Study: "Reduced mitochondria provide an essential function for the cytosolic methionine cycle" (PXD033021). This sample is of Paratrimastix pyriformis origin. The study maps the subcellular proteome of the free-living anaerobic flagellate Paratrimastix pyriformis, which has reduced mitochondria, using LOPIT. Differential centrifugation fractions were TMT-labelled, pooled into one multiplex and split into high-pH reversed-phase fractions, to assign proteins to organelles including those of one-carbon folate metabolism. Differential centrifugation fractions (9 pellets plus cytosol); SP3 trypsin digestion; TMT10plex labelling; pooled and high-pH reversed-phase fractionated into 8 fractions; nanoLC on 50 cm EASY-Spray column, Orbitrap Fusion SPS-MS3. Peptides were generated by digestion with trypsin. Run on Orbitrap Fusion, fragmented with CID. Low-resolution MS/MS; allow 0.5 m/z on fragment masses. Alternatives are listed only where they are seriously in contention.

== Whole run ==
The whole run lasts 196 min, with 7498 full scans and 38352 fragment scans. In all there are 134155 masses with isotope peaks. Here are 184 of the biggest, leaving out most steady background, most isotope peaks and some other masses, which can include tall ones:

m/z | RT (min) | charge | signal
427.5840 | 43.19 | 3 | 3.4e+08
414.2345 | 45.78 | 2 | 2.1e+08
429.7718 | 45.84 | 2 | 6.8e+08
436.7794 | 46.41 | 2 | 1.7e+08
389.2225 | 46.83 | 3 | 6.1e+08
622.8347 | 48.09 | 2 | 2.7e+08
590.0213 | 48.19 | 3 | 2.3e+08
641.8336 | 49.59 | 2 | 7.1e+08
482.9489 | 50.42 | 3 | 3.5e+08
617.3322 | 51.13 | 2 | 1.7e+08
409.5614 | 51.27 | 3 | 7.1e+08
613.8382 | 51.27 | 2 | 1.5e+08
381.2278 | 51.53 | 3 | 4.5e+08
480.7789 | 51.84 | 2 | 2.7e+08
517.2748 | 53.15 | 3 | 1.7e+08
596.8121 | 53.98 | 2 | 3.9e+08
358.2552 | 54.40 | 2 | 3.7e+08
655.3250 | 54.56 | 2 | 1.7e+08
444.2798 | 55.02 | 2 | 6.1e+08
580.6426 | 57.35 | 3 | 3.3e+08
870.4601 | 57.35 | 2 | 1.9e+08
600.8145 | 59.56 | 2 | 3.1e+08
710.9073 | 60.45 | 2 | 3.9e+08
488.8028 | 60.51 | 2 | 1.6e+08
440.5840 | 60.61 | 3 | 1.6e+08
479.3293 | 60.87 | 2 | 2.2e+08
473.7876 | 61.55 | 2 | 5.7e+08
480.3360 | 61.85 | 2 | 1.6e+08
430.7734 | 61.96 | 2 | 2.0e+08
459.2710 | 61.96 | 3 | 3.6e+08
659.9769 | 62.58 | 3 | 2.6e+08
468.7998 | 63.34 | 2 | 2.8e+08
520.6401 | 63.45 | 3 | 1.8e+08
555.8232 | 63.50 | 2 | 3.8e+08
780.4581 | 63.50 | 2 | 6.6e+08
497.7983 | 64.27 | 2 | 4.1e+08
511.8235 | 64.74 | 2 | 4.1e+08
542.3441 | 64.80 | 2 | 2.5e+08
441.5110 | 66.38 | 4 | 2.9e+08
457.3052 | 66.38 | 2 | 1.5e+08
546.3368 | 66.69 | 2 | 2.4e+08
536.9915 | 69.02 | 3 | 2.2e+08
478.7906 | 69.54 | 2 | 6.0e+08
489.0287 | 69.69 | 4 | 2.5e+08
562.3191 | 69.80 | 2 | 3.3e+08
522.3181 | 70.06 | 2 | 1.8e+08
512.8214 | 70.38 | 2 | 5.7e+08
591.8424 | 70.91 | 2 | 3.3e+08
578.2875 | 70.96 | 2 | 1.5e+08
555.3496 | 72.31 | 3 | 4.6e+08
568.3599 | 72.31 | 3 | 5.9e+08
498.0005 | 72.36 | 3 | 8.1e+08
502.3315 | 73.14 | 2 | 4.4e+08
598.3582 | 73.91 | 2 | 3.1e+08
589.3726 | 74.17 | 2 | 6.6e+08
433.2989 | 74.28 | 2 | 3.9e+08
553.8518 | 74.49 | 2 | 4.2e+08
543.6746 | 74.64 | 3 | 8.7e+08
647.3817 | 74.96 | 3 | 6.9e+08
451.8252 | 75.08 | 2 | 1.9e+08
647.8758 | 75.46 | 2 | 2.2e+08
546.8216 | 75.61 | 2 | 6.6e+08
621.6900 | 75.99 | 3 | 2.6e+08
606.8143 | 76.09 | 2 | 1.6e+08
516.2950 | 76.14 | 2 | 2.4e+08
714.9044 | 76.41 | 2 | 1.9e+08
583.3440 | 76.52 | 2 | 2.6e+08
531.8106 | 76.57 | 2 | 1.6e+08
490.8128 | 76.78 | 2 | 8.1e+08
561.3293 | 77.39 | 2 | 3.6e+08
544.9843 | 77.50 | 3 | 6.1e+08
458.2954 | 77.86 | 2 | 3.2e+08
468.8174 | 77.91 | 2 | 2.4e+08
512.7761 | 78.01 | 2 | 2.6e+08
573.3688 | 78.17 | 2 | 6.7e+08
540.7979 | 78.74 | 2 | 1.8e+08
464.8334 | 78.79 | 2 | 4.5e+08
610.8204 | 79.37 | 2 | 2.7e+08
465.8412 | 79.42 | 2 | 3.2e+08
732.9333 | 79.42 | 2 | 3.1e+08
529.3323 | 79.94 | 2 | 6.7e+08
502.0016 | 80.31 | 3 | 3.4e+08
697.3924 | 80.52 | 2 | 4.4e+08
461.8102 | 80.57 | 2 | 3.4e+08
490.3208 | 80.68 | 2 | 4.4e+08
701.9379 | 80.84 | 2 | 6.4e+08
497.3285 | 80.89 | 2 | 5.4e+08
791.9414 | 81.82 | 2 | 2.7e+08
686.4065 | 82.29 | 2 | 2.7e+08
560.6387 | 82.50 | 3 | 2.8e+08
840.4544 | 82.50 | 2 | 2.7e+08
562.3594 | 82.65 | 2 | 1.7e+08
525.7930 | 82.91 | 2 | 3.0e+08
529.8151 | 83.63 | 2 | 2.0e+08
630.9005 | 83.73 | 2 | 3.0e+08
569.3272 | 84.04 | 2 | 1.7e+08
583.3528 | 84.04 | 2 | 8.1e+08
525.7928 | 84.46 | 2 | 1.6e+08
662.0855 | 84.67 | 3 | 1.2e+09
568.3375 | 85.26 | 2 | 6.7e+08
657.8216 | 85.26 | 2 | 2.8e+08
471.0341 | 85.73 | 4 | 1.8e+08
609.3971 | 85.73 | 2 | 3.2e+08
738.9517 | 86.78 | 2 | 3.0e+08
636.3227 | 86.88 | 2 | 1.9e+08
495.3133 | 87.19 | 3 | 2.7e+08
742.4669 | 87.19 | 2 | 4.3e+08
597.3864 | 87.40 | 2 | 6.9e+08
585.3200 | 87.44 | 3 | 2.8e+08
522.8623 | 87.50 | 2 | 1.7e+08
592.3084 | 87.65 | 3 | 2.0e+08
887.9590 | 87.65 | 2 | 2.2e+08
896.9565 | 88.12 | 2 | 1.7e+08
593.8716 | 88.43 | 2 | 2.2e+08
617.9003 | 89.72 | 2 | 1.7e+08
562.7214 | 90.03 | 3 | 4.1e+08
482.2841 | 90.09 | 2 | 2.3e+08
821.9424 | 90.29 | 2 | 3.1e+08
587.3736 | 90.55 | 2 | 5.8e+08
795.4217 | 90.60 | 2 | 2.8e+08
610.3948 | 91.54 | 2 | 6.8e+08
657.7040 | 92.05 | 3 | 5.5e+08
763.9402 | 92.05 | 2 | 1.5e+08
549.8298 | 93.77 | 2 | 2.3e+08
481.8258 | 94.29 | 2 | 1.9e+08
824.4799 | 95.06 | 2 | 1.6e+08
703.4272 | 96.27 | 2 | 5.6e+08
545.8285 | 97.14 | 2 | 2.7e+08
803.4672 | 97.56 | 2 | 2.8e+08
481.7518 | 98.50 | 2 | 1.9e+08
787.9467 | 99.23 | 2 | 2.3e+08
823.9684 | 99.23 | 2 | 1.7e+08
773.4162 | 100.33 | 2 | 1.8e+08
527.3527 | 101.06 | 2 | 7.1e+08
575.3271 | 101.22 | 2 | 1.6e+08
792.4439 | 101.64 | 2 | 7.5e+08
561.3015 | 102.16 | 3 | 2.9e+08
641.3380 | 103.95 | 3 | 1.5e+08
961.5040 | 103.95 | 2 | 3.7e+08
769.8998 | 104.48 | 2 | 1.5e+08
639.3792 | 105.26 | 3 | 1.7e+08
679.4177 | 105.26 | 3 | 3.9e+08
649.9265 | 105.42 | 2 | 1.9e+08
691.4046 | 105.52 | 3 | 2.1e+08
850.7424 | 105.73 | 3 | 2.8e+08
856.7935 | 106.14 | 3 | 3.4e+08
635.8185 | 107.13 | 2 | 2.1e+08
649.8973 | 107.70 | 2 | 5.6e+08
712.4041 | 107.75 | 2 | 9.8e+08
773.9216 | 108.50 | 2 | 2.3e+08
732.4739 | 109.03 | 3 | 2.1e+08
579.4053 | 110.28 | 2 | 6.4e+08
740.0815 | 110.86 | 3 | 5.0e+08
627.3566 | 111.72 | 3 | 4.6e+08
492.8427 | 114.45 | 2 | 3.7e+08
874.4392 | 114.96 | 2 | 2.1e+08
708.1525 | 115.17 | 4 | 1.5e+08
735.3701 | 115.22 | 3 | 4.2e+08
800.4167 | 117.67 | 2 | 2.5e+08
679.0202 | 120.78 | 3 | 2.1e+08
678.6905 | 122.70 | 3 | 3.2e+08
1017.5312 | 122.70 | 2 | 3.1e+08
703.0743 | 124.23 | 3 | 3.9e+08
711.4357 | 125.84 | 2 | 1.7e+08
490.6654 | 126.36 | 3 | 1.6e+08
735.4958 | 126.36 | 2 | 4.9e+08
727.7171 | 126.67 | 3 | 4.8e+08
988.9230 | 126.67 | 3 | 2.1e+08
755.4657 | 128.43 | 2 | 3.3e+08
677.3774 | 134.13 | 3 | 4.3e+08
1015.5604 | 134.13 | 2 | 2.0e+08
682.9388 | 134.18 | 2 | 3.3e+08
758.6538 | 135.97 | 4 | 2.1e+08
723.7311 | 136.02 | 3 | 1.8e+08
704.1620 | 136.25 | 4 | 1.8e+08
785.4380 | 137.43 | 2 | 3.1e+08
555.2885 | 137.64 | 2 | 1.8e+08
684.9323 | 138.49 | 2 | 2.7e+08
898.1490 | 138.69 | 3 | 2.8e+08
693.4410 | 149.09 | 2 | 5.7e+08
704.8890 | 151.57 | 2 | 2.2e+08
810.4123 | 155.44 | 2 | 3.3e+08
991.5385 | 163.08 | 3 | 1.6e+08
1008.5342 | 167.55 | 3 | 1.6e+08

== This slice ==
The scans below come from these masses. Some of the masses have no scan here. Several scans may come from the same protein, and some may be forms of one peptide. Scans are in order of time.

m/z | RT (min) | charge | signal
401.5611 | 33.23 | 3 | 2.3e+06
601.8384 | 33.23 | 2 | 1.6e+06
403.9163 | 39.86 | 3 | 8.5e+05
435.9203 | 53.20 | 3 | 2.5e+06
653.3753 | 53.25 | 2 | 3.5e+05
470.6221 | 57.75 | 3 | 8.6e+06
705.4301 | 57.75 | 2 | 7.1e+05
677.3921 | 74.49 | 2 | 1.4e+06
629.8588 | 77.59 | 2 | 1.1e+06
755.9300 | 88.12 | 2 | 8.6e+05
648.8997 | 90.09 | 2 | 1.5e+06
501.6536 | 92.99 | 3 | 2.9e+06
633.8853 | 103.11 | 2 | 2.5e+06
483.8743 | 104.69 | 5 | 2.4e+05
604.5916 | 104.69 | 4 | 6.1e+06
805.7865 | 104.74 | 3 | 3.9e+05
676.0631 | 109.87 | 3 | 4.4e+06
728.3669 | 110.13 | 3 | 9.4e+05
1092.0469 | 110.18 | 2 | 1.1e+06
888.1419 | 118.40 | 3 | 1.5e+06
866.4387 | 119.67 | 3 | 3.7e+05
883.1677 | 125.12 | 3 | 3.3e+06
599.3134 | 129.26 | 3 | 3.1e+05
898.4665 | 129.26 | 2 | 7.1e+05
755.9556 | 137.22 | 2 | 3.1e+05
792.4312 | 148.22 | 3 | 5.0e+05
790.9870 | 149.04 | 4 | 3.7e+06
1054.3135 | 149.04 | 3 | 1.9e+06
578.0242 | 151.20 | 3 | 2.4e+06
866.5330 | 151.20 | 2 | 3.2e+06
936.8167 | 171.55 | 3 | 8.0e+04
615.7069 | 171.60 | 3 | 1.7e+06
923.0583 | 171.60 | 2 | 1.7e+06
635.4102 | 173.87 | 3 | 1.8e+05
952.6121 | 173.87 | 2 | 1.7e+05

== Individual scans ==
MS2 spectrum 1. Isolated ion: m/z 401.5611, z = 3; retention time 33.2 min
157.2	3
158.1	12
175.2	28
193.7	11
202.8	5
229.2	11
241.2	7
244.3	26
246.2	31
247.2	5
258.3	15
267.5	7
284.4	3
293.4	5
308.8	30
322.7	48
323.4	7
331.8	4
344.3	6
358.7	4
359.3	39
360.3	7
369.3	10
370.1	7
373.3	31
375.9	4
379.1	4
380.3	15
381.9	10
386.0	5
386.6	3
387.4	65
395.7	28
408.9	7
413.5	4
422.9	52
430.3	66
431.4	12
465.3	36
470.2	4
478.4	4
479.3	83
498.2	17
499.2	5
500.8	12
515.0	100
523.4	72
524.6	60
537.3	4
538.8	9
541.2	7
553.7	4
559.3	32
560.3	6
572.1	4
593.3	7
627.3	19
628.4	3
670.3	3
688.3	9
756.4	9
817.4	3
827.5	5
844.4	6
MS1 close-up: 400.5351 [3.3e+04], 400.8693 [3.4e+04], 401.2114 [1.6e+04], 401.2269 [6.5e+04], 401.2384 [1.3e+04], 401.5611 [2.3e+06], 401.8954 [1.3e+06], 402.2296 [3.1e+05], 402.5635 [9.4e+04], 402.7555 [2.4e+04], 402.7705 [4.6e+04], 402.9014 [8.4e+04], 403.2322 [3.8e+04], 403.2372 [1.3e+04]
Identified fragments: 175.2 [y1]; 246.2 [y2]; 359.3 [y3]; 430.3 [y4]; 559.3 [y5]; 688.3 [y6]; 817.4 [y7]; 193.7 [b1^2]; 258.3 [b2^2]; 322.7 [b3^2]; 387.4 [b4^2]; 844.4 [b5]; 422.9 [b5^2]; 479.3 [b6^2]; 515.0 [b7^2]; 157.2 [y1-H2O]; 158.1 [y1-NH3]; 229.2 [y2-NH3]; 627.3 [b3-NH3]; 756.4 [b4-NH3]; 395.7 [precursor-H2O^3]; 360.3 [y3 13C]; 431.4 [y4 13C]; 560.3 [y5 13C]; 628.4 [b3-NH3 13C]
Putative peptide: (tmt)-REEEALAR, 99%
From: Clu domain-containing protein (PAPYR_4620, A0ABQ8UJD3)

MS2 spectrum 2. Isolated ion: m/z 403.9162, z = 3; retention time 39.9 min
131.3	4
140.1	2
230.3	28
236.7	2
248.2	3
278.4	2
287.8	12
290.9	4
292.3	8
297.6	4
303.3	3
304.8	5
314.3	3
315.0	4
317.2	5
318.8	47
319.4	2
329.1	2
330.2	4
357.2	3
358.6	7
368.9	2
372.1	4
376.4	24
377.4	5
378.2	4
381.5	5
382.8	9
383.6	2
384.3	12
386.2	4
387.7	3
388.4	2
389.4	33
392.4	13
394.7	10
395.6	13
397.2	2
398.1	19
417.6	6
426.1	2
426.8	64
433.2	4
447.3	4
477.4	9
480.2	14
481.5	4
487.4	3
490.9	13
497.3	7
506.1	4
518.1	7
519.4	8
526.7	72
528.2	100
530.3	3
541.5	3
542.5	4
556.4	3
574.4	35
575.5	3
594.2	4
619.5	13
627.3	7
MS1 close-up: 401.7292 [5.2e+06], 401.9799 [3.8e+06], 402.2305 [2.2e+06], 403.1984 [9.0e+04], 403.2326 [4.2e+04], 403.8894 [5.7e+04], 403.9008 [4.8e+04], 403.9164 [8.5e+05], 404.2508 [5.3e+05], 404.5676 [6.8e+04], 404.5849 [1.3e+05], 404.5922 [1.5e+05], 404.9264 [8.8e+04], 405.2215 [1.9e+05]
Identified fragments: no ion series assigned
Putative peptide: unassigned

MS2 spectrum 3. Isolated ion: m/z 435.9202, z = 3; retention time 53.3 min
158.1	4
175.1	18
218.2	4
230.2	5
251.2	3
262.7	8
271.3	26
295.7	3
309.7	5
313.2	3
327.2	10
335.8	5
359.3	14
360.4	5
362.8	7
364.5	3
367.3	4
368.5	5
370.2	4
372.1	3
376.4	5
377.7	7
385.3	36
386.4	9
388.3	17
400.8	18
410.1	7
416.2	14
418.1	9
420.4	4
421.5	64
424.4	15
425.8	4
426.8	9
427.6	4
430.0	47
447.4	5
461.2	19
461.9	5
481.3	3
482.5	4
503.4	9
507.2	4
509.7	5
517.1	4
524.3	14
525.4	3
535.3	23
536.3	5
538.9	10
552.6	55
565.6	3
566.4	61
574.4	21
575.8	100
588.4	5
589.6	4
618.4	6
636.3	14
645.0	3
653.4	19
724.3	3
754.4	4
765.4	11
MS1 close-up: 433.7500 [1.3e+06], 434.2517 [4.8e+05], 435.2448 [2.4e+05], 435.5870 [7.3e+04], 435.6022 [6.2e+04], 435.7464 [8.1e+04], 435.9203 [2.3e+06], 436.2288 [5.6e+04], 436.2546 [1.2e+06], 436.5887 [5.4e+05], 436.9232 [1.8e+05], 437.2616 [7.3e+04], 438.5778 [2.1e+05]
Identified fragments: 175.1 [y1]; 385.3 [y3]; 271.3 [y4^2]; 503.4 [y8^2]; 388.3 [b2]; 535.3 [b3]; 636.3 [b4]; 765.4 [b5]; 461.2 [b6^2]; 566.4 [b8^2]; 158.1 [y1-NH3]; 524.3 [y4-NH3]; 653.4 [y5-NH3]; 370.2 [b2-H2O]; 430.0 [precursor-H2O^3]; 525.4 [y4-NH3 13C]; 536.3 [b3 13C]
Putative peptide: (tmt)-ASFTERPIR, 99%
From: F-box domain-containing protein (PAPYR_8922, A0ABQ8U9N6)

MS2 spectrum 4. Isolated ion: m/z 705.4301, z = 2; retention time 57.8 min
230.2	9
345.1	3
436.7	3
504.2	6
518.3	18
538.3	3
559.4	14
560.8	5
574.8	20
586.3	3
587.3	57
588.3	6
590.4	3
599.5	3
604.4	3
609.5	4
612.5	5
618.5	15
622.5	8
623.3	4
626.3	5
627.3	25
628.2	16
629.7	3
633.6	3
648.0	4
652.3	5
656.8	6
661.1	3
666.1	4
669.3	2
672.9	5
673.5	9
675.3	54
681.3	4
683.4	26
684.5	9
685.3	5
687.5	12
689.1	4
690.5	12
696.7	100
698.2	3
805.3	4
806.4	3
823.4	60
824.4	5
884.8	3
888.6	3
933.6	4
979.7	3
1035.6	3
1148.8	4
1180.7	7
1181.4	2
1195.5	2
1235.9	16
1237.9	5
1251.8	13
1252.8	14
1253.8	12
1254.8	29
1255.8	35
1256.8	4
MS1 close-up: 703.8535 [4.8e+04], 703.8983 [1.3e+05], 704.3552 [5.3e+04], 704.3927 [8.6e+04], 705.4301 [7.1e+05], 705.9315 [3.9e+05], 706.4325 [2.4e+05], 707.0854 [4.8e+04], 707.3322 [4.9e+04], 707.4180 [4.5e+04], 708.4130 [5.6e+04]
Identified fragments: 538.3 [y4]; 823.4 [y7]; 587.3 [b1]; 1035.6 [b5]; 518.3 [b5^2]; 1148.8 [b6]; 574.8 [b6^2]; 1235.9 [b7]; 618.5 [b7^2]; 805.3 [y7-H2O]; 559.4 [a1]; 696.7 [precursor-H2O^2]; 588.3 [b1 13C]; 824.4 [y7 13C]
Putative peptide: (tmt)-K(tmt)PTSYLSR, 98%
From: DNA polymerase phi (PAPYR_5822, A0ABQ8UJM9)

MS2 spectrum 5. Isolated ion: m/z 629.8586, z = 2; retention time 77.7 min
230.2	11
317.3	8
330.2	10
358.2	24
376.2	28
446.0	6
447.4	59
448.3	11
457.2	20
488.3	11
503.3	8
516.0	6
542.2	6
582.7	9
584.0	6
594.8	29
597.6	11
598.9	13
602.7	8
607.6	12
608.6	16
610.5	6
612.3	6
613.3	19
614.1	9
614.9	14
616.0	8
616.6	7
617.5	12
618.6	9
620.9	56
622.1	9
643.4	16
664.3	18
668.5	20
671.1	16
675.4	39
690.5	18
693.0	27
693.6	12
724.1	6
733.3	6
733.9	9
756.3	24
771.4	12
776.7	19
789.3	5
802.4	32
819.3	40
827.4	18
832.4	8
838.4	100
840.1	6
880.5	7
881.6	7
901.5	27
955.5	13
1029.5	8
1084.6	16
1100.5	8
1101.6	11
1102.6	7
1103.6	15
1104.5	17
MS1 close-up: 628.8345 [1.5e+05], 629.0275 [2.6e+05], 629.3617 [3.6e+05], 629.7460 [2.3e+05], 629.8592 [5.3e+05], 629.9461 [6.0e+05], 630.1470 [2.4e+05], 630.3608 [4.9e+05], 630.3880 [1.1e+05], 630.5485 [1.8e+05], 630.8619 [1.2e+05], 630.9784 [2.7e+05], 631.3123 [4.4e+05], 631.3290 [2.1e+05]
Identified fragments: 503.3 [y4]; 802.4 [y6]; 901.5 [y7]; 358.2 [b1]; 457.2 [b2]; 643.4 [b3]; 756.3 [b4]; 827.4 [b5]; 955.5 [b6]; 1084.6 [b7]; 330.2 [a1]; 620.9 [precursor-H2O^2]
Putative peptide: (tmt)-QVWLAQER, 99%
From: DNA polymerase phi (PAPYR_5822, A0ABQ8UJM9)

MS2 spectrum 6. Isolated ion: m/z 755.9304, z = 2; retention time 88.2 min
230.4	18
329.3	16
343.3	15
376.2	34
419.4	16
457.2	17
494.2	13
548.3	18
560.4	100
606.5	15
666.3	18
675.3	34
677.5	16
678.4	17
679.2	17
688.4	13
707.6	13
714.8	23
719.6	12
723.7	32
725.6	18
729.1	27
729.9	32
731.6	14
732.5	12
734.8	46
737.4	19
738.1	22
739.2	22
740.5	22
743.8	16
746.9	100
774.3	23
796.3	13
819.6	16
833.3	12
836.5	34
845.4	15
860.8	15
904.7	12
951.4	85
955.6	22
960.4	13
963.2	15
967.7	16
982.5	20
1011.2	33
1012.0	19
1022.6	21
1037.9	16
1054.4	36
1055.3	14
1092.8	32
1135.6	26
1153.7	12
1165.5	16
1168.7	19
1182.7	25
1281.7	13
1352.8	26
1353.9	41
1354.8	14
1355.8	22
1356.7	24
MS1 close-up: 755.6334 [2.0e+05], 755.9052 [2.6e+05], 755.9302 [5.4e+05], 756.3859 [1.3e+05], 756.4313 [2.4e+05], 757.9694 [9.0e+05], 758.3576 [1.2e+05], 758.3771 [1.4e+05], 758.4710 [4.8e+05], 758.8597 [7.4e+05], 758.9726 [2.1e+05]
Identified fragments: 376.2 [y1]; 560.4 [y3]; 675.3 [y4]; 1054.4 [y7]; 1182.7 [y8]; 457.2 [b2]; 836.5 [b5]; 951.4 [b6]; 1022.6 [b7]; 1135.6 [b8]; 329.3 [b1 or y4-H2O^2]; 746.9 [precursor-H2O^2]; 1055.3 [y7 13C]
Putative peptide: (tmt)-VQSYEDALK(tmt), 99%
From: Flagellar outer dynein arm-docking complex protein 1 (PAPYR_311, A0ABQ8UVE0)

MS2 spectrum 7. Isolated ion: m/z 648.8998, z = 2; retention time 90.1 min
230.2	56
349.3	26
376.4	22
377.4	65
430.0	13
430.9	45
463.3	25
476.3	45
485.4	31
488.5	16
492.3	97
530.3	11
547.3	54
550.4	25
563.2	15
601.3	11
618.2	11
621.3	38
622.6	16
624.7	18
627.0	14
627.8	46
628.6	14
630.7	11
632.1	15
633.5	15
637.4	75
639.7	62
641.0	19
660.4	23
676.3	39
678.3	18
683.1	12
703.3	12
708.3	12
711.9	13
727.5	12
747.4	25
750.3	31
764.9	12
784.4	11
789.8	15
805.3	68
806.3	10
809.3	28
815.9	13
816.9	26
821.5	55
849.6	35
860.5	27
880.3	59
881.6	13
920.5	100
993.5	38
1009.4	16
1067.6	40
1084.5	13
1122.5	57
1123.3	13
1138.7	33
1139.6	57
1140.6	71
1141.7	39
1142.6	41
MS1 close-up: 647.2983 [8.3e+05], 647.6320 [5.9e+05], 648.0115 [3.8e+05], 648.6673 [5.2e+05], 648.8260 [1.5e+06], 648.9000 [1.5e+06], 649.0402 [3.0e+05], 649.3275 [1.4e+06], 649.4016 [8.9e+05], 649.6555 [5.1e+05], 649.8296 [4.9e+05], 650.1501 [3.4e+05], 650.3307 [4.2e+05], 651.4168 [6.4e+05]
Identified fragments: 463.3 [y2]; 550.4 [y3]; 637.4 [y4]; 750.3 [y5]; 821.5 [y6]; 920.5 [y7]; 476.3 [b2]; 547.3 [b3]; 660.4 [b4]; 747.4 [b5]; 349.3 [a1]; 639.7 [precursor-H2O^2]
Putative peptide: (tmt)-FVALSSSK(tmt), 99%
From: CUE domain-containing protein (PAPYR_6616, A0ABQ8UIP9)

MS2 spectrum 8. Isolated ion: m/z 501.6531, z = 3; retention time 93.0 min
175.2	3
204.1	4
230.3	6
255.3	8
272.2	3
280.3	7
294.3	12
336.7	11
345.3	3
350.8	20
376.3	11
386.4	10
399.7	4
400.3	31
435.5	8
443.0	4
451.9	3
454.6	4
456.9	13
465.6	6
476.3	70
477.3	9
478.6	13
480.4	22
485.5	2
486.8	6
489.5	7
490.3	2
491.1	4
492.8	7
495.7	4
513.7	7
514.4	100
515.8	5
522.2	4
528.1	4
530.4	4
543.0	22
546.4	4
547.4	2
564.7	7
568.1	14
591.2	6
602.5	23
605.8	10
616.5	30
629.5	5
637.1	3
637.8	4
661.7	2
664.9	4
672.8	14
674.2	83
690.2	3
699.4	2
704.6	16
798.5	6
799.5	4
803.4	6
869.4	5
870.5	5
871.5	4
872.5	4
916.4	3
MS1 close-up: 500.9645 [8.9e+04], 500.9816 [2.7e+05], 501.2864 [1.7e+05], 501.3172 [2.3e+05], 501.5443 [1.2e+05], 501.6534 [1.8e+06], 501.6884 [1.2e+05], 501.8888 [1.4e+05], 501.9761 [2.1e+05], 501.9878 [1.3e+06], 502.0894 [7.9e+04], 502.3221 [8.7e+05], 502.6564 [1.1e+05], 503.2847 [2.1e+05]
Identified fragments: 175.2 [y1]; 272.2 [y2]; 476.3 [y4]; 591.2 [y5]; 704.6 [y6]; 803.4 [y7]; 916.4 [y8]; 294.3 [b1^2]; 350.8 [b2^2]; 400.3 [b3^2]; 456.9 [b4^2]; 514.4 [b5^2]; 543.0 [b6^2]; 616.5 [b7^2]; 664.9 [b8^2]; 255.3 [y2-NH3]; 477.3 [y4 13C]
Putative peptide: (tmt)-K(tmt)IVLDGFPR, 99%
From: Adenylate kinase (PAPYR_6951, A0ABQ8UE67)

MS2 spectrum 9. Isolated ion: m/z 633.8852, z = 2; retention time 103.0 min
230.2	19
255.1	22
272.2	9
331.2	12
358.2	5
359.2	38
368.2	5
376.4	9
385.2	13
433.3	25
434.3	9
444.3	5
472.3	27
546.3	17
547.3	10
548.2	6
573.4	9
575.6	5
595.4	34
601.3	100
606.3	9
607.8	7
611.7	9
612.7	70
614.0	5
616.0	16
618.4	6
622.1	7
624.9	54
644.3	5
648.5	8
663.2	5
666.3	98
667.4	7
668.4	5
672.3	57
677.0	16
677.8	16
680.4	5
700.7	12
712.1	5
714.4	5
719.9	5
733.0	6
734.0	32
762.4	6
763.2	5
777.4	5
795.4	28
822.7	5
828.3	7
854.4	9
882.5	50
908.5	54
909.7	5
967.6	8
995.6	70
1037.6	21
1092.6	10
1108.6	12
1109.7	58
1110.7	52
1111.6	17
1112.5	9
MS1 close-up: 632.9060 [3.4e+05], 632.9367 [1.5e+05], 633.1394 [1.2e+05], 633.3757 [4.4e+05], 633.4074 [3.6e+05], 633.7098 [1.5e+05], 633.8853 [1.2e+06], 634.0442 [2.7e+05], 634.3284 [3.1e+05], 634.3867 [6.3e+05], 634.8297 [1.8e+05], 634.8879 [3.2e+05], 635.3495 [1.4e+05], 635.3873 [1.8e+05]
Identified fragments: 272.2 [y2]; 472.3 [y4]; 601.3 [y5]; 714.4 [y6]; 795.4 [b5]; 995.6 [b7]; 1092.6 [b8]; 255.1 [y2-NH3]; 648.5 [b4-H2O]; 967.6 [a7]; 624.9 [precursor-H2O^2]
Putative peptide: (tmt)-LPLLEEAPR, 55%
From: DNA polymerase phi (PAPYR_5822, A0ABQ8UJM9), if the peptide is right

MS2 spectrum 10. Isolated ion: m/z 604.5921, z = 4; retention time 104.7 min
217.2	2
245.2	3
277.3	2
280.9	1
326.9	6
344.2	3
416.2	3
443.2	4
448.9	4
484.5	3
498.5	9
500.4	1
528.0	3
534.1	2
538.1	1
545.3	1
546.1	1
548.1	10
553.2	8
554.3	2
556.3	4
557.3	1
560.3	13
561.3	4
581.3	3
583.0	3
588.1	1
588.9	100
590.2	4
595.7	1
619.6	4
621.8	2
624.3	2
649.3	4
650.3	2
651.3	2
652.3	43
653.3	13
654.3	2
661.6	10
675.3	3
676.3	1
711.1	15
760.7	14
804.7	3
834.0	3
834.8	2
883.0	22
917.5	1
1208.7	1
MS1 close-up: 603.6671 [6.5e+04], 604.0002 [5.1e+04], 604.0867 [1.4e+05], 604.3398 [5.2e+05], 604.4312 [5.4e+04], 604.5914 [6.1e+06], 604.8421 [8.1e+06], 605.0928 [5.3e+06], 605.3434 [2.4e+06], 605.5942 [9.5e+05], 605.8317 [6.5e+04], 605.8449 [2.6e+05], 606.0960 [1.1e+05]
Identified fragments: 560.3 [y3]; 675.3 [y4]; 917.5 [y6]; 528.0 [y7^2]; 1208.7 [y9]; 711.1 [y11^2]; 760.7 [y12^2]; 834.0 [y13^2]; 883.0 [y14^2]; 588.9 [y14^3]; 416.2 [b2]; 553.2 [b3]; 277.3 [b3^2]; 652.3 [b4]; 326.9 [b4^2]; 448.9 [b6^2]; 498.5 [b7^2]; 548.1 [b8^2]; 661.6 [y10^2 or y16-H2O^3]; 554.3 [b3 13C]; 561.3 [y3 13C]; 653.3 [b4 13C]; 676.3 [y4 13C]
Putative peptide: (tmt)-ADHVPFVVIPGHLEDPSK(tmt), 99%
From: Adenylate kinase (PAPYR_6951, A0ABQ8UE67)

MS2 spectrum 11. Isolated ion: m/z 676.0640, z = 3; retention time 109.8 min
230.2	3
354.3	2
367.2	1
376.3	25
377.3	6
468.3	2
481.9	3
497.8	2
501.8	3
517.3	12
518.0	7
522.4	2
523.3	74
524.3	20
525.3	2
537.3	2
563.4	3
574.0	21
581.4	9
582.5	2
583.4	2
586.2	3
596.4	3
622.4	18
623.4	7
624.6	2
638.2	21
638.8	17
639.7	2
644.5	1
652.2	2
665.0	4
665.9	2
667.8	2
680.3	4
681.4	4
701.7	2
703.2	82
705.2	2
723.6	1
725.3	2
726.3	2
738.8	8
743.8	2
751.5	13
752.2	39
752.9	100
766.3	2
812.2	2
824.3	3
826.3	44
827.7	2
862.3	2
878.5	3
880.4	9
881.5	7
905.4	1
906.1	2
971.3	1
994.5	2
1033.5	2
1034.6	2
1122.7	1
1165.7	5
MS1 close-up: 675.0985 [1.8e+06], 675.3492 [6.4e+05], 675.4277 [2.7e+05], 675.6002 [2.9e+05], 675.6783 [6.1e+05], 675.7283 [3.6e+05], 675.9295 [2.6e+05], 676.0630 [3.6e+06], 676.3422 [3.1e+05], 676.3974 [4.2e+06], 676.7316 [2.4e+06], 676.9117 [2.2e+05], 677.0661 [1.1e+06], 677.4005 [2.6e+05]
Identified fragments: 523.3 [y2]; 622.4 [y3]; 751.5 [y4]; 880.4 [y5]; 367.2 [b1]; 468.3 [b2]; 581.4 [b3]; 680.3 [b4]; 481.9 [b7^2]; 1033.5 [b8]; 517.3 [b8^2]; 574.0 [b9^2]; 638.2 [b10^2]; 703.2 [b11^2]; 752.2 [b12^2]; 826.3 [b13^2]; 563.4 [b3-H2O]; 376.3 [y1 or y4^2]; 524.3 [y2 13C]; 582.5 [b3 13C]; 623.4 [y3 13C]; 881.5 [y5 13C]
Putative peptide: (tmt)-HTIVPQGALEEVFK(tmt), 99%
From: DNA polymerase phi (PAPYR_5822, A0ABQ8UJM9)

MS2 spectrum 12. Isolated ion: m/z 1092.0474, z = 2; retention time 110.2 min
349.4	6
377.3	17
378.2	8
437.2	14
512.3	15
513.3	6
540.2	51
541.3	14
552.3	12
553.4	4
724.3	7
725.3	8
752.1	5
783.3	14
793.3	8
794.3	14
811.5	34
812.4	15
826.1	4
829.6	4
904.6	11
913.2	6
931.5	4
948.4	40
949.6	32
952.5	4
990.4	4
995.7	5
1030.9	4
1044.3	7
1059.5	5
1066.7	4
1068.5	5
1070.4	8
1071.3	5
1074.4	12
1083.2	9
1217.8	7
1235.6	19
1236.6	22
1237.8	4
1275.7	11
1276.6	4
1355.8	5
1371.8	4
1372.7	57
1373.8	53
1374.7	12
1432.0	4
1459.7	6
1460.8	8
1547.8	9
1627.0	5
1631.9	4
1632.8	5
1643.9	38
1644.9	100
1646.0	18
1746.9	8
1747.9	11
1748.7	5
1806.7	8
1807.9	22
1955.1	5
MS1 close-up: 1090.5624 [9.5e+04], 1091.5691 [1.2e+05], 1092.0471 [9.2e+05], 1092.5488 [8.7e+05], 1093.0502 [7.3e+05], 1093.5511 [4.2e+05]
Identified fragments: 437.2 [y3]; 552.3 [y4]; 948.4 [y8]; 1275.7 [y11]; 1372.7 [y12]; 1459.7 [y13]; 1643.9 [y15]; 1806.7 [y16]; 377.3 [b1]; 540.2 [b2]; 724.3 [b4]; 811.5 [b5]; 1235.6 [b9]; 1631.9 [b13]; 1746.9 [b14]; 931.5 [y8-NH3]; 1059.5 [y9-H2O]; 1355.8 [y12-NH3]; 793.3 [b5-H2O]; 349.4 [a1]; 512.3 [a2]; 783.3 [a5]; 1083.2 [precursor-H2O^2]; 541.3 [b2 13C]; 553.4 [y4 13C]; 812.4 [b5 13C]; 1276.6 [y11 13C]; 1373.8 [y12 13C]
Putative peptide: (tmt)-FYPSSPPTEPVAEDVYR, 99%
From: Clu domain-containing protein (PAPYR_4620, A0ABQ8UJD3)

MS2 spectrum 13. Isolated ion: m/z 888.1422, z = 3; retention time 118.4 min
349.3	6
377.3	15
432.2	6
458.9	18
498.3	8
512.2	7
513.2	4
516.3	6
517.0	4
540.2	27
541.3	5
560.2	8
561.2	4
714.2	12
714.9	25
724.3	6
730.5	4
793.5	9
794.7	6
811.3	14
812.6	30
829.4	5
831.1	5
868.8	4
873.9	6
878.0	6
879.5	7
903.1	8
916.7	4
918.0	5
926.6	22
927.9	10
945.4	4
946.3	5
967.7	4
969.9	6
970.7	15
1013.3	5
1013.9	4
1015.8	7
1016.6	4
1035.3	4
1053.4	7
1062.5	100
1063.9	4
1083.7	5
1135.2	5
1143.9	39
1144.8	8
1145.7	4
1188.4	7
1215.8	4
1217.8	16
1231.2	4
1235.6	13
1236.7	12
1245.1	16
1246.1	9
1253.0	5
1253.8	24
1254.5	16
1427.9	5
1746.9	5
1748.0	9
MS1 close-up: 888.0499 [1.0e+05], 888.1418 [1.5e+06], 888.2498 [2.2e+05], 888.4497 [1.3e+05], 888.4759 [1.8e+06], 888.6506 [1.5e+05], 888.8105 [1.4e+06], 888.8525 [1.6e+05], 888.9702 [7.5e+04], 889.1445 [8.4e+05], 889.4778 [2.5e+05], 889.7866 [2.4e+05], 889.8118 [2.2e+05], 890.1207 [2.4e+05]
Relative to scan 12, the neutral mass is about 479.32 Da heavier. The peaks in common include scan 12's b1, b2, b4, b5, b9 and b14. Moved by the same mass: that scan's y3 to 916.7 (y7 here), y8 to 1427.9 (y12 here).
Identified fragments: 498.3 [y4]; 916.7 [y7]; 458.9 [y7^2]; 516.3 [y8^2]; 1427.9 [y12]; 714.9 [y12^2]; 829.4 [y14^2]; 878.0 [y15^2]; 926.6 [y16^2]; 969.9 [y17^2]; 1062.5 [y19^2]; 1143.9 [y20^2]; 377.3 [b1]; 540.2 [b2]; 724.3 [b4]; 811.3 [b5]; 1235.6 [b9]; 1746.9 [b14]; 873.9 [b14^2]; 1188.4 [b19^2]; 1245.1 [b20^2]; 793.5 [b5-H2O]; 349.3 [a1]; 512.2 [a2]; 541.3 [b2 13C]; 1236.7 [b9 13C]
Putative peptide: (tmt)-FYPSSPPTEPVAEDVYRPLIR, 99%
From: Clu domain-containing protein (PAPYR_4620, A0ABQ8UJD3)

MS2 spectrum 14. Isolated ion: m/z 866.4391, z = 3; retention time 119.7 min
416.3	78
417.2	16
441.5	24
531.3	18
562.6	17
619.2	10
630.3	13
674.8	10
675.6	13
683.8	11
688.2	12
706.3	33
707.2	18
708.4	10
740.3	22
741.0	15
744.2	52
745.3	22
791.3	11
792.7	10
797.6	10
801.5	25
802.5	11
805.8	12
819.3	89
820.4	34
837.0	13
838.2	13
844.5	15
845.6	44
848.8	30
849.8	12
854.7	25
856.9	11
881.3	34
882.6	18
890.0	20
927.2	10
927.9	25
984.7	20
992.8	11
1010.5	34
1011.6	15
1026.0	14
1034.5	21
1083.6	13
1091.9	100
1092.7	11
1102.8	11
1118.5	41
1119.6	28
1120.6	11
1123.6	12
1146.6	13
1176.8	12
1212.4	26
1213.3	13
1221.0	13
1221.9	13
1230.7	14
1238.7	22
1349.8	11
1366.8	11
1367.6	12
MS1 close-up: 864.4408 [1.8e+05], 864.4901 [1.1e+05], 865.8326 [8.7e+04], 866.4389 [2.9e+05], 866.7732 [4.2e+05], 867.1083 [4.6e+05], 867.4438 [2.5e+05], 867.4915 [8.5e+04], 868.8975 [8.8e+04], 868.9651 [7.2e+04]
Identified fragments: 416.3 [y4]; 531.3 [y5]; 630.3 [y6]; 744.2 [y7]; 881.3 [y8]; 1010.5 [y9]; 1123.6 [y10]; 562.6 [y10^2]; 1238.7 [y11]; 1366.8 [y12]; 683.8 [y12^2]; 740.3 [y13^2]; 890.0 [y16^2]; 619.2 [b5]; 706.3 [b6]; 819.3 [b7]; 1118.5 [b10]; 984.7 [b17^2]; 1091.9 [b19^2]; 1176.8 [b21^2]; 1212.4 [b22^2]; 801.5 [b7-H2O]; 417.2 [y4 13C]; 707.2 [b6 13C]; 745.3 [y7 13C]; 802.5 [b7-H2O 13C]; 820.4 [b7 13C]; 1011.6 [y9 13C]; 1119.6 [b10 13C]
Putative peptide: (tmt)-SSGASSLPSDIQDLEHNVDGLAR, 99%
From: Flagellar outer dynein arm-docking complex protein 1 (PAPYR_311, A0ABQ8UVE0)

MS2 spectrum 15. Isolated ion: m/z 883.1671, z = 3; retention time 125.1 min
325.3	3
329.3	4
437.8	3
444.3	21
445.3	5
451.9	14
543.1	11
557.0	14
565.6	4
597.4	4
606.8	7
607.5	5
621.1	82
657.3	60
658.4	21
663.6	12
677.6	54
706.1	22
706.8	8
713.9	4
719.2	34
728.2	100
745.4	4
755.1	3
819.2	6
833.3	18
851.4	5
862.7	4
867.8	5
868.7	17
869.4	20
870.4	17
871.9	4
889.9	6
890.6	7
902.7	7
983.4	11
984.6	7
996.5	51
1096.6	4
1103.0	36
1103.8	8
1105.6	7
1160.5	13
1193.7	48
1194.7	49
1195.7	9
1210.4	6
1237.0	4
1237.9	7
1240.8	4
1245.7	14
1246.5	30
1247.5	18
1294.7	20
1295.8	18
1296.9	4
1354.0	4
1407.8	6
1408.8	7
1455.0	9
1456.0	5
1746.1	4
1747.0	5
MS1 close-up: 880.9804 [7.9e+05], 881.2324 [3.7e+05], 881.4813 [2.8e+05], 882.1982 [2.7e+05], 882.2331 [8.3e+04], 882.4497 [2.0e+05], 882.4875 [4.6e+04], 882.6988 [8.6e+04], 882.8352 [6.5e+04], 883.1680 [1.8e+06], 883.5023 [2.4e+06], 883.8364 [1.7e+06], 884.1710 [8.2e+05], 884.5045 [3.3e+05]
Identified fragments: 657.3 [y5]; 869.4 [y7]; 983.4 [y8]; 1096.6 [y9]; 1193.7 [y10]; 597.4 [y10^2]; 1294.7 [y11]; 1407.8 [y12]; 1746.1 [y15]; 1103.0 [y17^2]; 1160.5 [y18^2]; 329.3 [b1]; 444.3 [b2]; 902.7 [b4]; 451.9 [b4^2]; 557.0 [b6^2]; 1240.8 [b7]; 621.1 [b7^2]; 1354.0 [b8]; 677.6 [b8^2]; 1455.0 [b9]; 728.2 [b9^2]; 833.3 [b11^2]; 996.5 [b14^2]; 851.4 [y7-H2O]; 719.2 [b9-H2O^2]; 445.3 [b2 13C]; 658.4 [y5 13C]; 984.6 [y8 13C]; 1295.8 [y11 13C]; 1408.8 [y12 13C]; 1456.0 [b9 13C]; 1747.0 [y15 13C]
Putative peptide: (tmt)-VDTK(tmt)PLQITPLNPDAFYTR, 99%
From: Clu domain-containing protein (PAPYR_4620, A0ABQ8UJD3)

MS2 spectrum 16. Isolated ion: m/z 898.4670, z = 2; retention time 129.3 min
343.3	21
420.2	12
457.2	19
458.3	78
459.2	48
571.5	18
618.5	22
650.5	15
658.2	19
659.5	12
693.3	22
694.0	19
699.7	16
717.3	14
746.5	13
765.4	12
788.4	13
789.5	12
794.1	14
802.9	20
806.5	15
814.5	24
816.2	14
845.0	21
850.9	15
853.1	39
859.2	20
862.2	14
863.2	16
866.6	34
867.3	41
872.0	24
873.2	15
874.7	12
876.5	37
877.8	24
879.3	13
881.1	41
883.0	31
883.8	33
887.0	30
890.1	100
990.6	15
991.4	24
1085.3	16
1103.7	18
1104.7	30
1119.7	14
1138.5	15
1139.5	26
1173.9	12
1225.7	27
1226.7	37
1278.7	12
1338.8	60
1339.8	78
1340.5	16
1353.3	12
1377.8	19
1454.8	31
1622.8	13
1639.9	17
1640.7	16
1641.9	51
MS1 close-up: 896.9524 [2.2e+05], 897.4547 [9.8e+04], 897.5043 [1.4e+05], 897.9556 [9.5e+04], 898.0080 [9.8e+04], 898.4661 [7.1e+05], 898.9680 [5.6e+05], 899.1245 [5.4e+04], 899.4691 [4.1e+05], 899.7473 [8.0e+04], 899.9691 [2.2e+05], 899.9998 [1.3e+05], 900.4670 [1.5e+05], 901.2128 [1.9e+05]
Identified fragments: 420.2 [y4]; 693.3 [y6]; 806.5 [y7]; 1138.5 [y10]; 1225.7 [y11]; 1338.8 [y12]; 343.3 [b1]; 458.3 [b2]; 571.5 [b3]; 658.2 [b4]; 876.5 [b6]; 990.6 [b7]; 1103.7 [b8]; 788.4 [y7-H2O]
Putative peptide: (tmt)-LDLSSMNIC(cam)LSTGR, 99%
From: F-box domain-containing protein (PAPYR_8922, A0ABQ8U9N6)

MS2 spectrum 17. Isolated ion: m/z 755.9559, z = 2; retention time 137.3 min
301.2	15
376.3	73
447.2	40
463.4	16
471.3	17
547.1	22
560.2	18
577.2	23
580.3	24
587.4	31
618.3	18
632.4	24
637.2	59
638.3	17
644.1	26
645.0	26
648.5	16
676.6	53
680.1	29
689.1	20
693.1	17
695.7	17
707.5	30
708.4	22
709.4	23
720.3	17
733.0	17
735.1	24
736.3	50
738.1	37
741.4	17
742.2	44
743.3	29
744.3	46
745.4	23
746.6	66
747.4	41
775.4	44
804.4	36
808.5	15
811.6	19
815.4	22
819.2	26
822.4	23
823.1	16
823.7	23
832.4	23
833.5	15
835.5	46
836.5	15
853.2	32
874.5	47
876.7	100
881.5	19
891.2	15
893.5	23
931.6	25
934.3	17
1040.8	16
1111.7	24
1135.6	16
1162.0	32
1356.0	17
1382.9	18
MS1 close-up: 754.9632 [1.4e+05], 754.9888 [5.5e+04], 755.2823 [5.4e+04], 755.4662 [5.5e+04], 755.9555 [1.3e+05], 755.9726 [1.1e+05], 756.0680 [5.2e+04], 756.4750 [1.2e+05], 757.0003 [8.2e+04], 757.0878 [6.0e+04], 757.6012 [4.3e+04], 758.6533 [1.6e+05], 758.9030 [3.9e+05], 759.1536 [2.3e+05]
Identified fragments: 376.3 [y1]; 447.2 [y2]; 707.5 [y4]; 822.4 [y5]; 893.5 [y6]; 1040.8 [y7]; 1111.7 [y8]; 301.2 [b1]; 471.3 [b3]; 618.3 [b4]; 804.4 [b6]; 1135.6 [b9]; 746.6 [precursor-H2O^2]
Putative peptide: (tmt)-AVAFADLFAK(tmt), 99%
From: CUE domain-containing protein (PAPYR_6616, A0ABQ8UIP9)

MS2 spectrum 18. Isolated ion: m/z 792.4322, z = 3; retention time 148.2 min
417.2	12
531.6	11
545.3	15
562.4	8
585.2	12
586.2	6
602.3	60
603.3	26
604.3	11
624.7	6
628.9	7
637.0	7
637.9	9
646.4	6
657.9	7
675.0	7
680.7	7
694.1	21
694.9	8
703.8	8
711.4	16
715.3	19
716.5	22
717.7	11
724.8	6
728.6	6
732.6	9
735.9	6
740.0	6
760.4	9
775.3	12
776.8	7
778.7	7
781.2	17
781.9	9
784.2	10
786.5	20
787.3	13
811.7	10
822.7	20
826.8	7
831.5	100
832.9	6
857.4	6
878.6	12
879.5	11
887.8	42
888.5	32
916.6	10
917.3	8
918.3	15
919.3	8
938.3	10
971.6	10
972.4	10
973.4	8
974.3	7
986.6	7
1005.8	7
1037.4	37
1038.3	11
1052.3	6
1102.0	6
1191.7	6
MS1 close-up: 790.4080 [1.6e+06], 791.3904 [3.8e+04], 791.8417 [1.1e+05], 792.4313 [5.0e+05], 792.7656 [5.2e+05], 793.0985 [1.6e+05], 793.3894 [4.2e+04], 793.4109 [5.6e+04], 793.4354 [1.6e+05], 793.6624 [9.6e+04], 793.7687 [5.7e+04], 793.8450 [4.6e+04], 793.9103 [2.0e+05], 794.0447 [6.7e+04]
Identified fragments: 417.2 [y3]; 545.3 [y4]; 602.3 [y5]; 715.3 [y6]; 786.5 [y7]; 857.4 [y8]; 657.9 [y12^2]; 646.4 [b10^2]; 887.8 [b15^2]; 878.6 [b15-H2O^2]; 585.2 [y5-NH3 or b3]; 603.3 [y5 13C]; 787.3 [y7 13C]
Putative peptide: (tmt)-LIEFGQGSETLNAAIGQLER, 99%
From: Kinesin heavy chain (PAPYR_5953, A0ABQ8UG90)

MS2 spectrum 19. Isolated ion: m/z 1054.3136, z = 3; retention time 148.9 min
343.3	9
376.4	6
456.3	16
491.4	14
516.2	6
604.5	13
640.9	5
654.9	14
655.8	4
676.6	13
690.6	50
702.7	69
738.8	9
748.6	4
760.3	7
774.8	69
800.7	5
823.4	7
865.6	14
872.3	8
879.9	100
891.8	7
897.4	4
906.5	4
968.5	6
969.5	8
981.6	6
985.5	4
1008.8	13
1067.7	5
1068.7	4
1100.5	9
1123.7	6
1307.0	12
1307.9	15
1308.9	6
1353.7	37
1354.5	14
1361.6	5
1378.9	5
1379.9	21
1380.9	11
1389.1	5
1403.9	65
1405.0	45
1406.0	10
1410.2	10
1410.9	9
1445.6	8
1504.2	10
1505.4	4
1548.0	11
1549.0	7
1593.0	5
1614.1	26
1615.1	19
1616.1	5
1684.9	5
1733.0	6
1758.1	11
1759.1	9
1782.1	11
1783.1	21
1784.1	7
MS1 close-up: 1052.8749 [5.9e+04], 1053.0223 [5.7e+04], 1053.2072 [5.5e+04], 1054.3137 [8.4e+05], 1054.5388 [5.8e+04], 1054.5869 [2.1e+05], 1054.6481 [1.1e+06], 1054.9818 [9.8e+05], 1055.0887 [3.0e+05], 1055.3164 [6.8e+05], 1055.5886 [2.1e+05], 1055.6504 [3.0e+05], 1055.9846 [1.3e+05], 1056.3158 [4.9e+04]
Identified fragments: 897.4 [y8]; 1067.7 [y10]; 1403.9 [y14]; 702.7 [y14^2]; 1614.1 [y16]; 1684.9 [y17]; 1782.1 [y18]; 891.8 [y18^2]; 1353.7 [y25^2]; 1410.2 [y26^2]; 343.3 [b1]; 456.3 [b2]; 981.6 [b5]; 491.4 [b5^2]; 604.5 [b7^2]; 654.9 [b8^2]; 1379.9 [b9]; 690.6 [b9^2]; 738.8 [b10^2]; 1548.0 [b11]; 774.8 [b11^2]; 1758.1 [b13]; 879.9 [b13^2]; 1389.1 [b24^2]; 1445.6 [b25^2]; 1123.7 [b19-H2O^2]; 1068.7 [y10 13C]; 1380.9 [b9 13C]; 1405.0 [y14 13C]; 1549.0 [b11 13C]; 1615.1 [y16 13C]; 1759.1 [b13 13C]
Putative peptide: (tmt)-ILPAK(tmt)PETAPAPLPPAAVALQSALIPR, 99%
From: DNA polymerase phi (PAPYR_5822, A0ABQ8UJM9)

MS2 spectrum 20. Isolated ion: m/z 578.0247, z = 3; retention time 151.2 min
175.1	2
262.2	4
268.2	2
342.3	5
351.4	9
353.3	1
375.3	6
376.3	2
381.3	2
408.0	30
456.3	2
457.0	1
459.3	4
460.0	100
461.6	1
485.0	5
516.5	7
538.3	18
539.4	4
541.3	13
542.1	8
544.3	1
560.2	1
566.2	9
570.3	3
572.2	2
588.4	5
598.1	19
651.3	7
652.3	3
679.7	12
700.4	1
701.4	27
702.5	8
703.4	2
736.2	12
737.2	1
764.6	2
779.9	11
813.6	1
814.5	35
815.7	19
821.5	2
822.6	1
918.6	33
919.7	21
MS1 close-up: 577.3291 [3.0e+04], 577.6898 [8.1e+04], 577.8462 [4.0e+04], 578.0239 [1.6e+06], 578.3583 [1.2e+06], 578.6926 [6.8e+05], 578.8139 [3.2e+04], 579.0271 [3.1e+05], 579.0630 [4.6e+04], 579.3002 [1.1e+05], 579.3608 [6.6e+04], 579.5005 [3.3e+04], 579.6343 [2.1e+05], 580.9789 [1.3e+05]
Identified fragments: 175.1 [y1]; 262.2 [y2]; 375.3 [y3]; 538.3 [y4]; 651.3 [y5]; 764.6 [y6]; 821.5 [y7]; 918.6 [y8]; 460.0 [y8^2]; 516.5 [y9^2]; 588.4 [b4]; 701.4 [b5]; 351.4 [b5^2]; 814.5 [b6]; 408.0 [b6^2]; 485.0 [b8^2]; 541.3 [b9^2]; 598.1 [b10^2]; 679.7 [b11^2]; 736.2 [b12^2]; 779.9 [b13^2]; 570.3 [b4-H2O]; 459.3 [a3]; 572.2 [precursor-H2O^3]; 376.3 [y3 13C]; 539.4 [y4 13C]; 652.3 [y5 13C]; 702.5 [b5 13C]; 919.7 [y8 13C]
Putative peptide: (tmt)-AVSTLLPGLLYISR, 99%
From: DNA polymerase phi (PAPYR_5822, A0ABQ8UJM9)

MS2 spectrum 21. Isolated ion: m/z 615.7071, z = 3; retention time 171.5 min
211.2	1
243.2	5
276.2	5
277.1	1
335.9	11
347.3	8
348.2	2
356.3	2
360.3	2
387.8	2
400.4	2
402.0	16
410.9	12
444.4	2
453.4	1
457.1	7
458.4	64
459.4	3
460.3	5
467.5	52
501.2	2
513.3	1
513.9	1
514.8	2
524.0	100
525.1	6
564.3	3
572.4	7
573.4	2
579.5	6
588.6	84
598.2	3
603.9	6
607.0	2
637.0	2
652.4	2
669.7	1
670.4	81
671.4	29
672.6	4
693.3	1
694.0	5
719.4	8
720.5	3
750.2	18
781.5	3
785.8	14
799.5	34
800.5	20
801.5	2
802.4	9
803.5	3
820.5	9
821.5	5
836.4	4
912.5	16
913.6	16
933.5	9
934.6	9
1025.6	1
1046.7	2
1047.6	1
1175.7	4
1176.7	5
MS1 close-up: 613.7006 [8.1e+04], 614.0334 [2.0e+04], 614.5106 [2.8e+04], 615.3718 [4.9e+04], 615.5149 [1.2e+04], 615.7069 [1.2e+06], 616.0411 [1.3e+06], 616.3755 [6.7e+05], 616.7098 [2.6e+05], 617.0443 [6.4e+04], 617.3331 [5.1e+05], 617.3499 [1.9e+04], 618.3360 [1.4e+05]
Identified fragments: 276.2 [y2]; 347.3 [y3]; 460.3 [y4]; 670.4 [y6]; 335.9 [y6^2]; 799.5 [y7]; 912.5 [y8]; 1025.6 [y9]; 564.3 [y10^2]; 572.4 [b4]; 719.4 [b5]; 820.5 [b6]; 410.9 [b6^2]; 933.5 [b7]; 467.5 [b7^2]; 1046.7 [b8]; 524.0 [b8^2]; 1175.7 [b9]; 588.6 [b9^2]; 750.2 [b12^2]; 785.8 [b13^2]; 652.4 [y6-H2O]; 781.5 [y7-H2O]; 802.4 [b6-H2O]; 458.4 [b7-H2O^2]; 514.8 [b8-H2O^2]; 579.5 [b9-H2O^2]; 671.4 [y6 13C]; 800.5 [y7 13C]; 803.5 [b6-H2O 13C]; 821.5 [b6 13C]; 1047.6 [b8 13C]
Putative peptide: (tmt)-SALAFTLLEPLLATR, 99%
From: DNA polymerase phi (PAPYR_5822, A0ABQ8UJM9)

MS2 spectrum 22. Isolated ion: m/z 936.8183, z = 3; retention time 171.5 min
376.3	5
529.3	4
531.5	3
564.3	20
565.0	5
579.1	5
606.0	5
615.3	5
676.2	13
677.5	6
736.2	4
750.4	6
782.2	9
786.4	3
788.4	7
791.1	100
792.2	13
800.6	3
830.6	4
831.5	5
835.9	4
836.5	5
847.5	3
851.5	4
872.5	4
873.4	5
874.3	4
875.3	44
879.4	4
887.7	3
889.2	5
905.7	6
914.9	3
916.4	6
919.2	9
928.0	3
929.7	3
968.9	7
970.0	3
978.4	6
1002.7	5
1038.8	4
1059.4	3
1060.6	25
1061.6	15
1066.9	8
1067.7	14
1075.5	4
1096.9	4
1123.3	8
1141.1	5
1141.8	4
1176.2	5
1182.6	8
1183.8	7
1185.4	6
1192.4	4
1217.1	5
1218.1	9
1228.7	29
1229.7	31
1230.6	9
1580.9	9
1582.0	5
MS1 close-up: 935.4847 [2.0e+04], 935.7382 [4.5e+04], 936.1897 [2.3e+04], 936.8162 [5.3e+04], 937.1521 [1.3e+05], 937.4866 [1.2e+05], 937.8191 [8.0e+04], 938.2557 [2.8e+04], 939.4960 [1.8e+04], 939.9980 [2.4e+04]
Identified fragments: 376.3 [y1]; 564.3 [y3]; 750.4 [y4]; 978.4 [y8]; 1182.6 [y10]; 1580.9 [y14]; 791.1 [y14^2]; 875.3 [y16^2]; 968.9 [y18^2]; 1176.2 [y22^2]; 529.3 [b3]; 676.2 [b4]; 872.5 [b6]; 1060.6 [b8]; 1228.7 [b10]; 1123.3 [b21^2]; 1217.1 [b23^2]; 847.5 [y6-NH3]; 1061.6 [b8 13C]; 1183.8 [y10 13C]; 1582.0 [y14 13C]
Putative peptide: (tmt)-DLAFPVGMPAPPGFGFGGGGWGMK(tmt), 99%
From: F-box domain-containing protein (PAPYR_8922, A0ABQ8U9N6)

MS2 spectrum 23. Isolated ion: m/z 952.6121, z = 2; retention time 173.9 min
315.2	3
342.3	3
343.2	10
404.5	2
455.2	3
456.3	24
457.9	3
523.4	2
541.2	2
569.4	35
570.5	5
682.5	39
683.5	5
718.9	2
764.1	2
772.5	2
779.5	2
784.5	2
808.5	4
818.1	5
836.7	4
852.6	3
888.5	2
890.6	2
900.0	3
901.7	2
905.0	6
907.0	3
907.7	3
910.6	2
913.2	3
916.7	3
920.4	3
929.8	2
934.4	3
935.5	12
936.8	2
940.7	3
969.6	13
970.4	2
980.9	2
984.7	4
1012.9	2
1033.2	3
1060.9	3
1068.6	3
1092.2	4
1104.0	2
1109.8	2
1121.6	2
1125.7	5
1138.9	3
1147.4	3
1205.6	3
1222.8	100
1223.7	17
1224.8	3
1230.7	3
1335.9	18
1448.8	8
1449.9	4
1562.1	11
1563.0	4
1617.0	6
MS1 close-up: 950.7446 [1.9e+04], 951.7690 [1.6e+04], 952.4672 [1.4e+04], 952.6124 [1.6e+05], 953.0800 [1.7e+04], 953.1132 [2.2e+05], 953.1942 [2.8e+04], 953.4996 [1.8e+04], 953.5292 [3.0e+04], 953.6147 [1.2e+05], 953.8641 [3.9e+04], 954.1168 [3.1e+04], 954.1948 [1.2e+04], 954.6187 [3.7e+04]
Identified fragments: 969.6 [y8]; 1068.6 [y9]; 1125.7 [y10]; 1222.8 [y11]; 1335.9 [y12]; 1448.8 [y13]; 1562.1 [y14]; 343.2 [b1]; 456.3 [b2]; 569.4 [b3]; 682.5 [b4]; 779.5 [b5]; 836.7 [b6]; 935.5 [b7]; 1617.0 [b13]; 1205.6 [y11-NH3]; 315.2 [a1]; 808.5 [a6]; 907.7 [a7]; 570.5 [b3 13C]; 683.5 [b4 13C]; 1223.7 [y11 13C]; 1449.9 [y13 13C]; 1563.0 [y14 13C]
Putative peptide: (tmt)-IILLPGVPTLLQEIR, 99%
From: Phosphoglycolate phosphatase (PAPYR_11749, A0ABQ8U5V9)

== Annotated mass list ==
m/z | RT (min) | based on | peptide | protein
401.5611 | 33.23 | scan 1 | (tmt)-REEEALAR | Clu domain-containing protein (A0ABQ8UJD3)
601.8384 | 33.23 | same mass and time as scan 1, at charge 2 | (tmt)-REEEALAR | Clu domain-containing protein (A0ABQ8UJD3)
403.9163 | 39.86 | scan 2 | unlabelled | -
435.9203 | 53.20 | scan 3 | (tmt)-ASFTERPIR | F-box domain-containing protein (A0ABQ8U9N6)
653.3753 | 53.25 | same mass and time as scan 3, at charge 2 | (tmt)-ASFTERPIR | F-box domain-containing protein (A0ABQ8U9N6)
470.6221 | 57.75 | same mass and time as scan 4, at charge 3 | (tmt)-K(tmt)PTSYLSR | DNA polymerase phi (A0ABQ8UJM9)
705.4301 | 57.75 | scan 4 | (tmt)-K(tmt)PTSYLSR | DNA polymerase phi (A0ABQ8UJM9)
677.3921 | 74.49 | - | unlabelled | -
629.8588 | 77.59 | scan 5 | (tmt)-QVWLAQER | DNA polymerase phi (A0ABQ8UJM9)
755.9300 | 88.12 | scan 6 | (tmt)-VQSYEDALK(tmt) | Flagellar outer dynein arm-docking complex protein 1 (A0ABQ8UVE0)
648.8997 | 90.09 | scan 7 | (tmt)-FVALSSSK(tmt) | CUE domain-containing protein (A0ABQ8UIP9)
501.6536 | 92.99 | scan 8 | (tmt)-K(tmt)IVLDGFPR | Adenylate kinase (A0ABQ8UE67)
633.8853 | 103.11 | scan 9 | (tmt)-LPLLEEAPR (uncertain) | DNA polymerase phi (A0ABQ8UJM9), if the peptide is right
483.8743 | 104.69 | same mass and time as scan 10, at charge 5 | (tmt)-ADHVPFVVIPGHLEDPSK(tmt) | Adenylate kinase (A0ABQ8UE67)
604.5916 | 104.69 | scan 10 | (tmt)-ADHVPFVVIPGHLEDPSK(tmt) | Adenylate kinase (A0ABQ8UE67)
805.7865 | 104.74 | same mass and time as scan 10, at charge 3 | (tmt)-ADHVPFVVIPGHLEDPSK(tmt) | Adenylate kinase (A0ABQ8UE67)
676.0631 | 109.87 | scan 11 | (tmt)-HTIVPQGALEEVFK(tmt) | DNA polymerase phi (A0ABQ8UJM9)
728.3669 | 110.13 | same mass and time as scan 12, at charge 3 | (tmt)-FYPSSPPTEPVAEDVYR | Clu domain-containing protein (A0ABQ8UJD3)
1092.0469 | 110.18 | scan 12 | (tmt)-FYPSSPPTEPVAEDVYR | Clu domain-containing protein (A0ABQ8UJD3)
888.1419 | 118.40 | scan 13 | (tmt)-FYPSSPPTEPVAEDVYRPLIR | Clu domain-containing protein (A0ABQ8UJD3)
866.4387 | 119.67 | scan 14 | (tmt)-SSGASSLPSDIQDLEHNVDGLAR | Flagellar outer dynein arm-docking complex protein 1 (A0ABQ8UVE0)
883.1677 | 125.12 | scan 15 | (tmt)-VDTK(tmt)PLQITPLNPDAFYTR | Clu domain-containing protein (A0ABQ8UJD3)
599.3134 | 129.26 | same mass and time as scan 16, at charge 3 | (tmt)-LDLSSMNIC(cam)LSTGR | F-box domain-containing protein (A0ABQ8U9N6)
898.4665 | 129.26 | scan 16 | (tmt)-LDLSSMNIC(cam)LSTGR | F-box domain-containing protein (A0ABQ8U9N6)
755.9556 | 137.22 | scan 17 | (tmt)-AVAFADLFAK(tmt) | CUE domain-containing protein (A0ABQ8UIP9)
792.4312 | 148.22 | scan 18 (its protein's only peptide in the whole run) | (tmt)-LIEFGQGSETLNAAIGQLER | Kinesin heavy chain (A0ABQ8UG90) (rests on one peptide)
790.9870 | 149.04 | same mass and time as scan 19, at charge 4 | (tmt)-ILPAK(tmt)PETAPAPLPPAAVALQSALIPR | DNA polymerase phi (A0ABQ8UJM9)
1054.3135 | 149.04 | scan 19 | (tmt)-ILPAK(tmt)PETAPAPLPPAAVALQSALIPR | DNA polymerase phi (A0ABQ8UJM9)
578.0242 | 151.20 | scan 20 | (tmt)-AVSTLLPGLLYISR | DNA polymerase phi (A0ABQ8UJM9)
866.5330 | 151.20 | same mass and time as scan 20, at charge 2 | (tmt)-AVSTLLPGLLYISR | DNA polymerase phi (A0ABQ8UJM9)
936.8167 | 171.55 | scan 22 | (tmt)-DLAFPVGMPAPPGFGFGGGGWGMK(tmt) | F-box domain-containing protein (A0ABQ8U9N6)
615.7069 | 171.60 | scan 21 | (tmt)-SALAFTLLEPLLATR | DNA polymerase phi (A0ABQ8UJM9)
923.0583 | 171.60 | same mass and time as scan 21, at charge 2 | (tmt)-SALAFTLLEPLLATR | DNA polymerase phi (A0ABQ8UJM9)
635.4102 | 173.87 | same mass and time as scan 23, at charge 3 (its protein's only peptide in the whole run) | (tmt)-IILLPGVPTLLQEIR | Phosphoglycolate phosphatase (A0ABQ8U5V9) (rests on one peptide)
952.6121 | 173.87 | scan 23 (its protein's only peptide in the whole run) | (tmt)-IILLPGVPTLLQEIR | Phosphoglycolate phosphatase (A0ABQ8U5V9) (rests on one peptide)

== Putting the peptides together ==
- Scans 1, 12, 13 and 15: 4 peptides of Clu domain-containing protein (PAPYR_4620, A0ABQ8UJD3). These scans cover residues 796-803, 1190-1210 and 1572-1590 of its 1784 residues.
- Scans 3, 16 and 22: 3 peptides of F-box domain-containing protein (PAPYR_8922, A0ABQ8U9N6). These scans cover residues 326-339, 405-413 and 583-606 of its 1281 residues.
- Scans 4, 5, 11, 19, 20 and 21: 6 peptides of DNA polymerase phi (PAPYR_5822, A0ABQ8UJM9). These scans cover residues 379-386, 843-856, 899-906, 954-967, 1036-1050 and 1074-1100 of its 1411 residues. Scan 9 may belong here too.
- Scans 6 and 14: 2 peptides of Flagellar outer dynein arm-docking complex protein 1 (PAPYR_311, A0ABQ8UVE0). These scans cover residues 121-143 and 354-362 of its 655 residues.
- Scans 7 and 17: 2 peptides of CUE domain-containing protein (PAPYR_6616, A0ABQ8UIP9). These scans cover residues 52-59 and 247-256 of its 923 residues.
- Scans 8 and 10: 2 peptides of Adenylate kinase (PAPYR_6951, A0ABQ8UE67). These scans cover residues 132-140 and 243-260 of its 276 residues.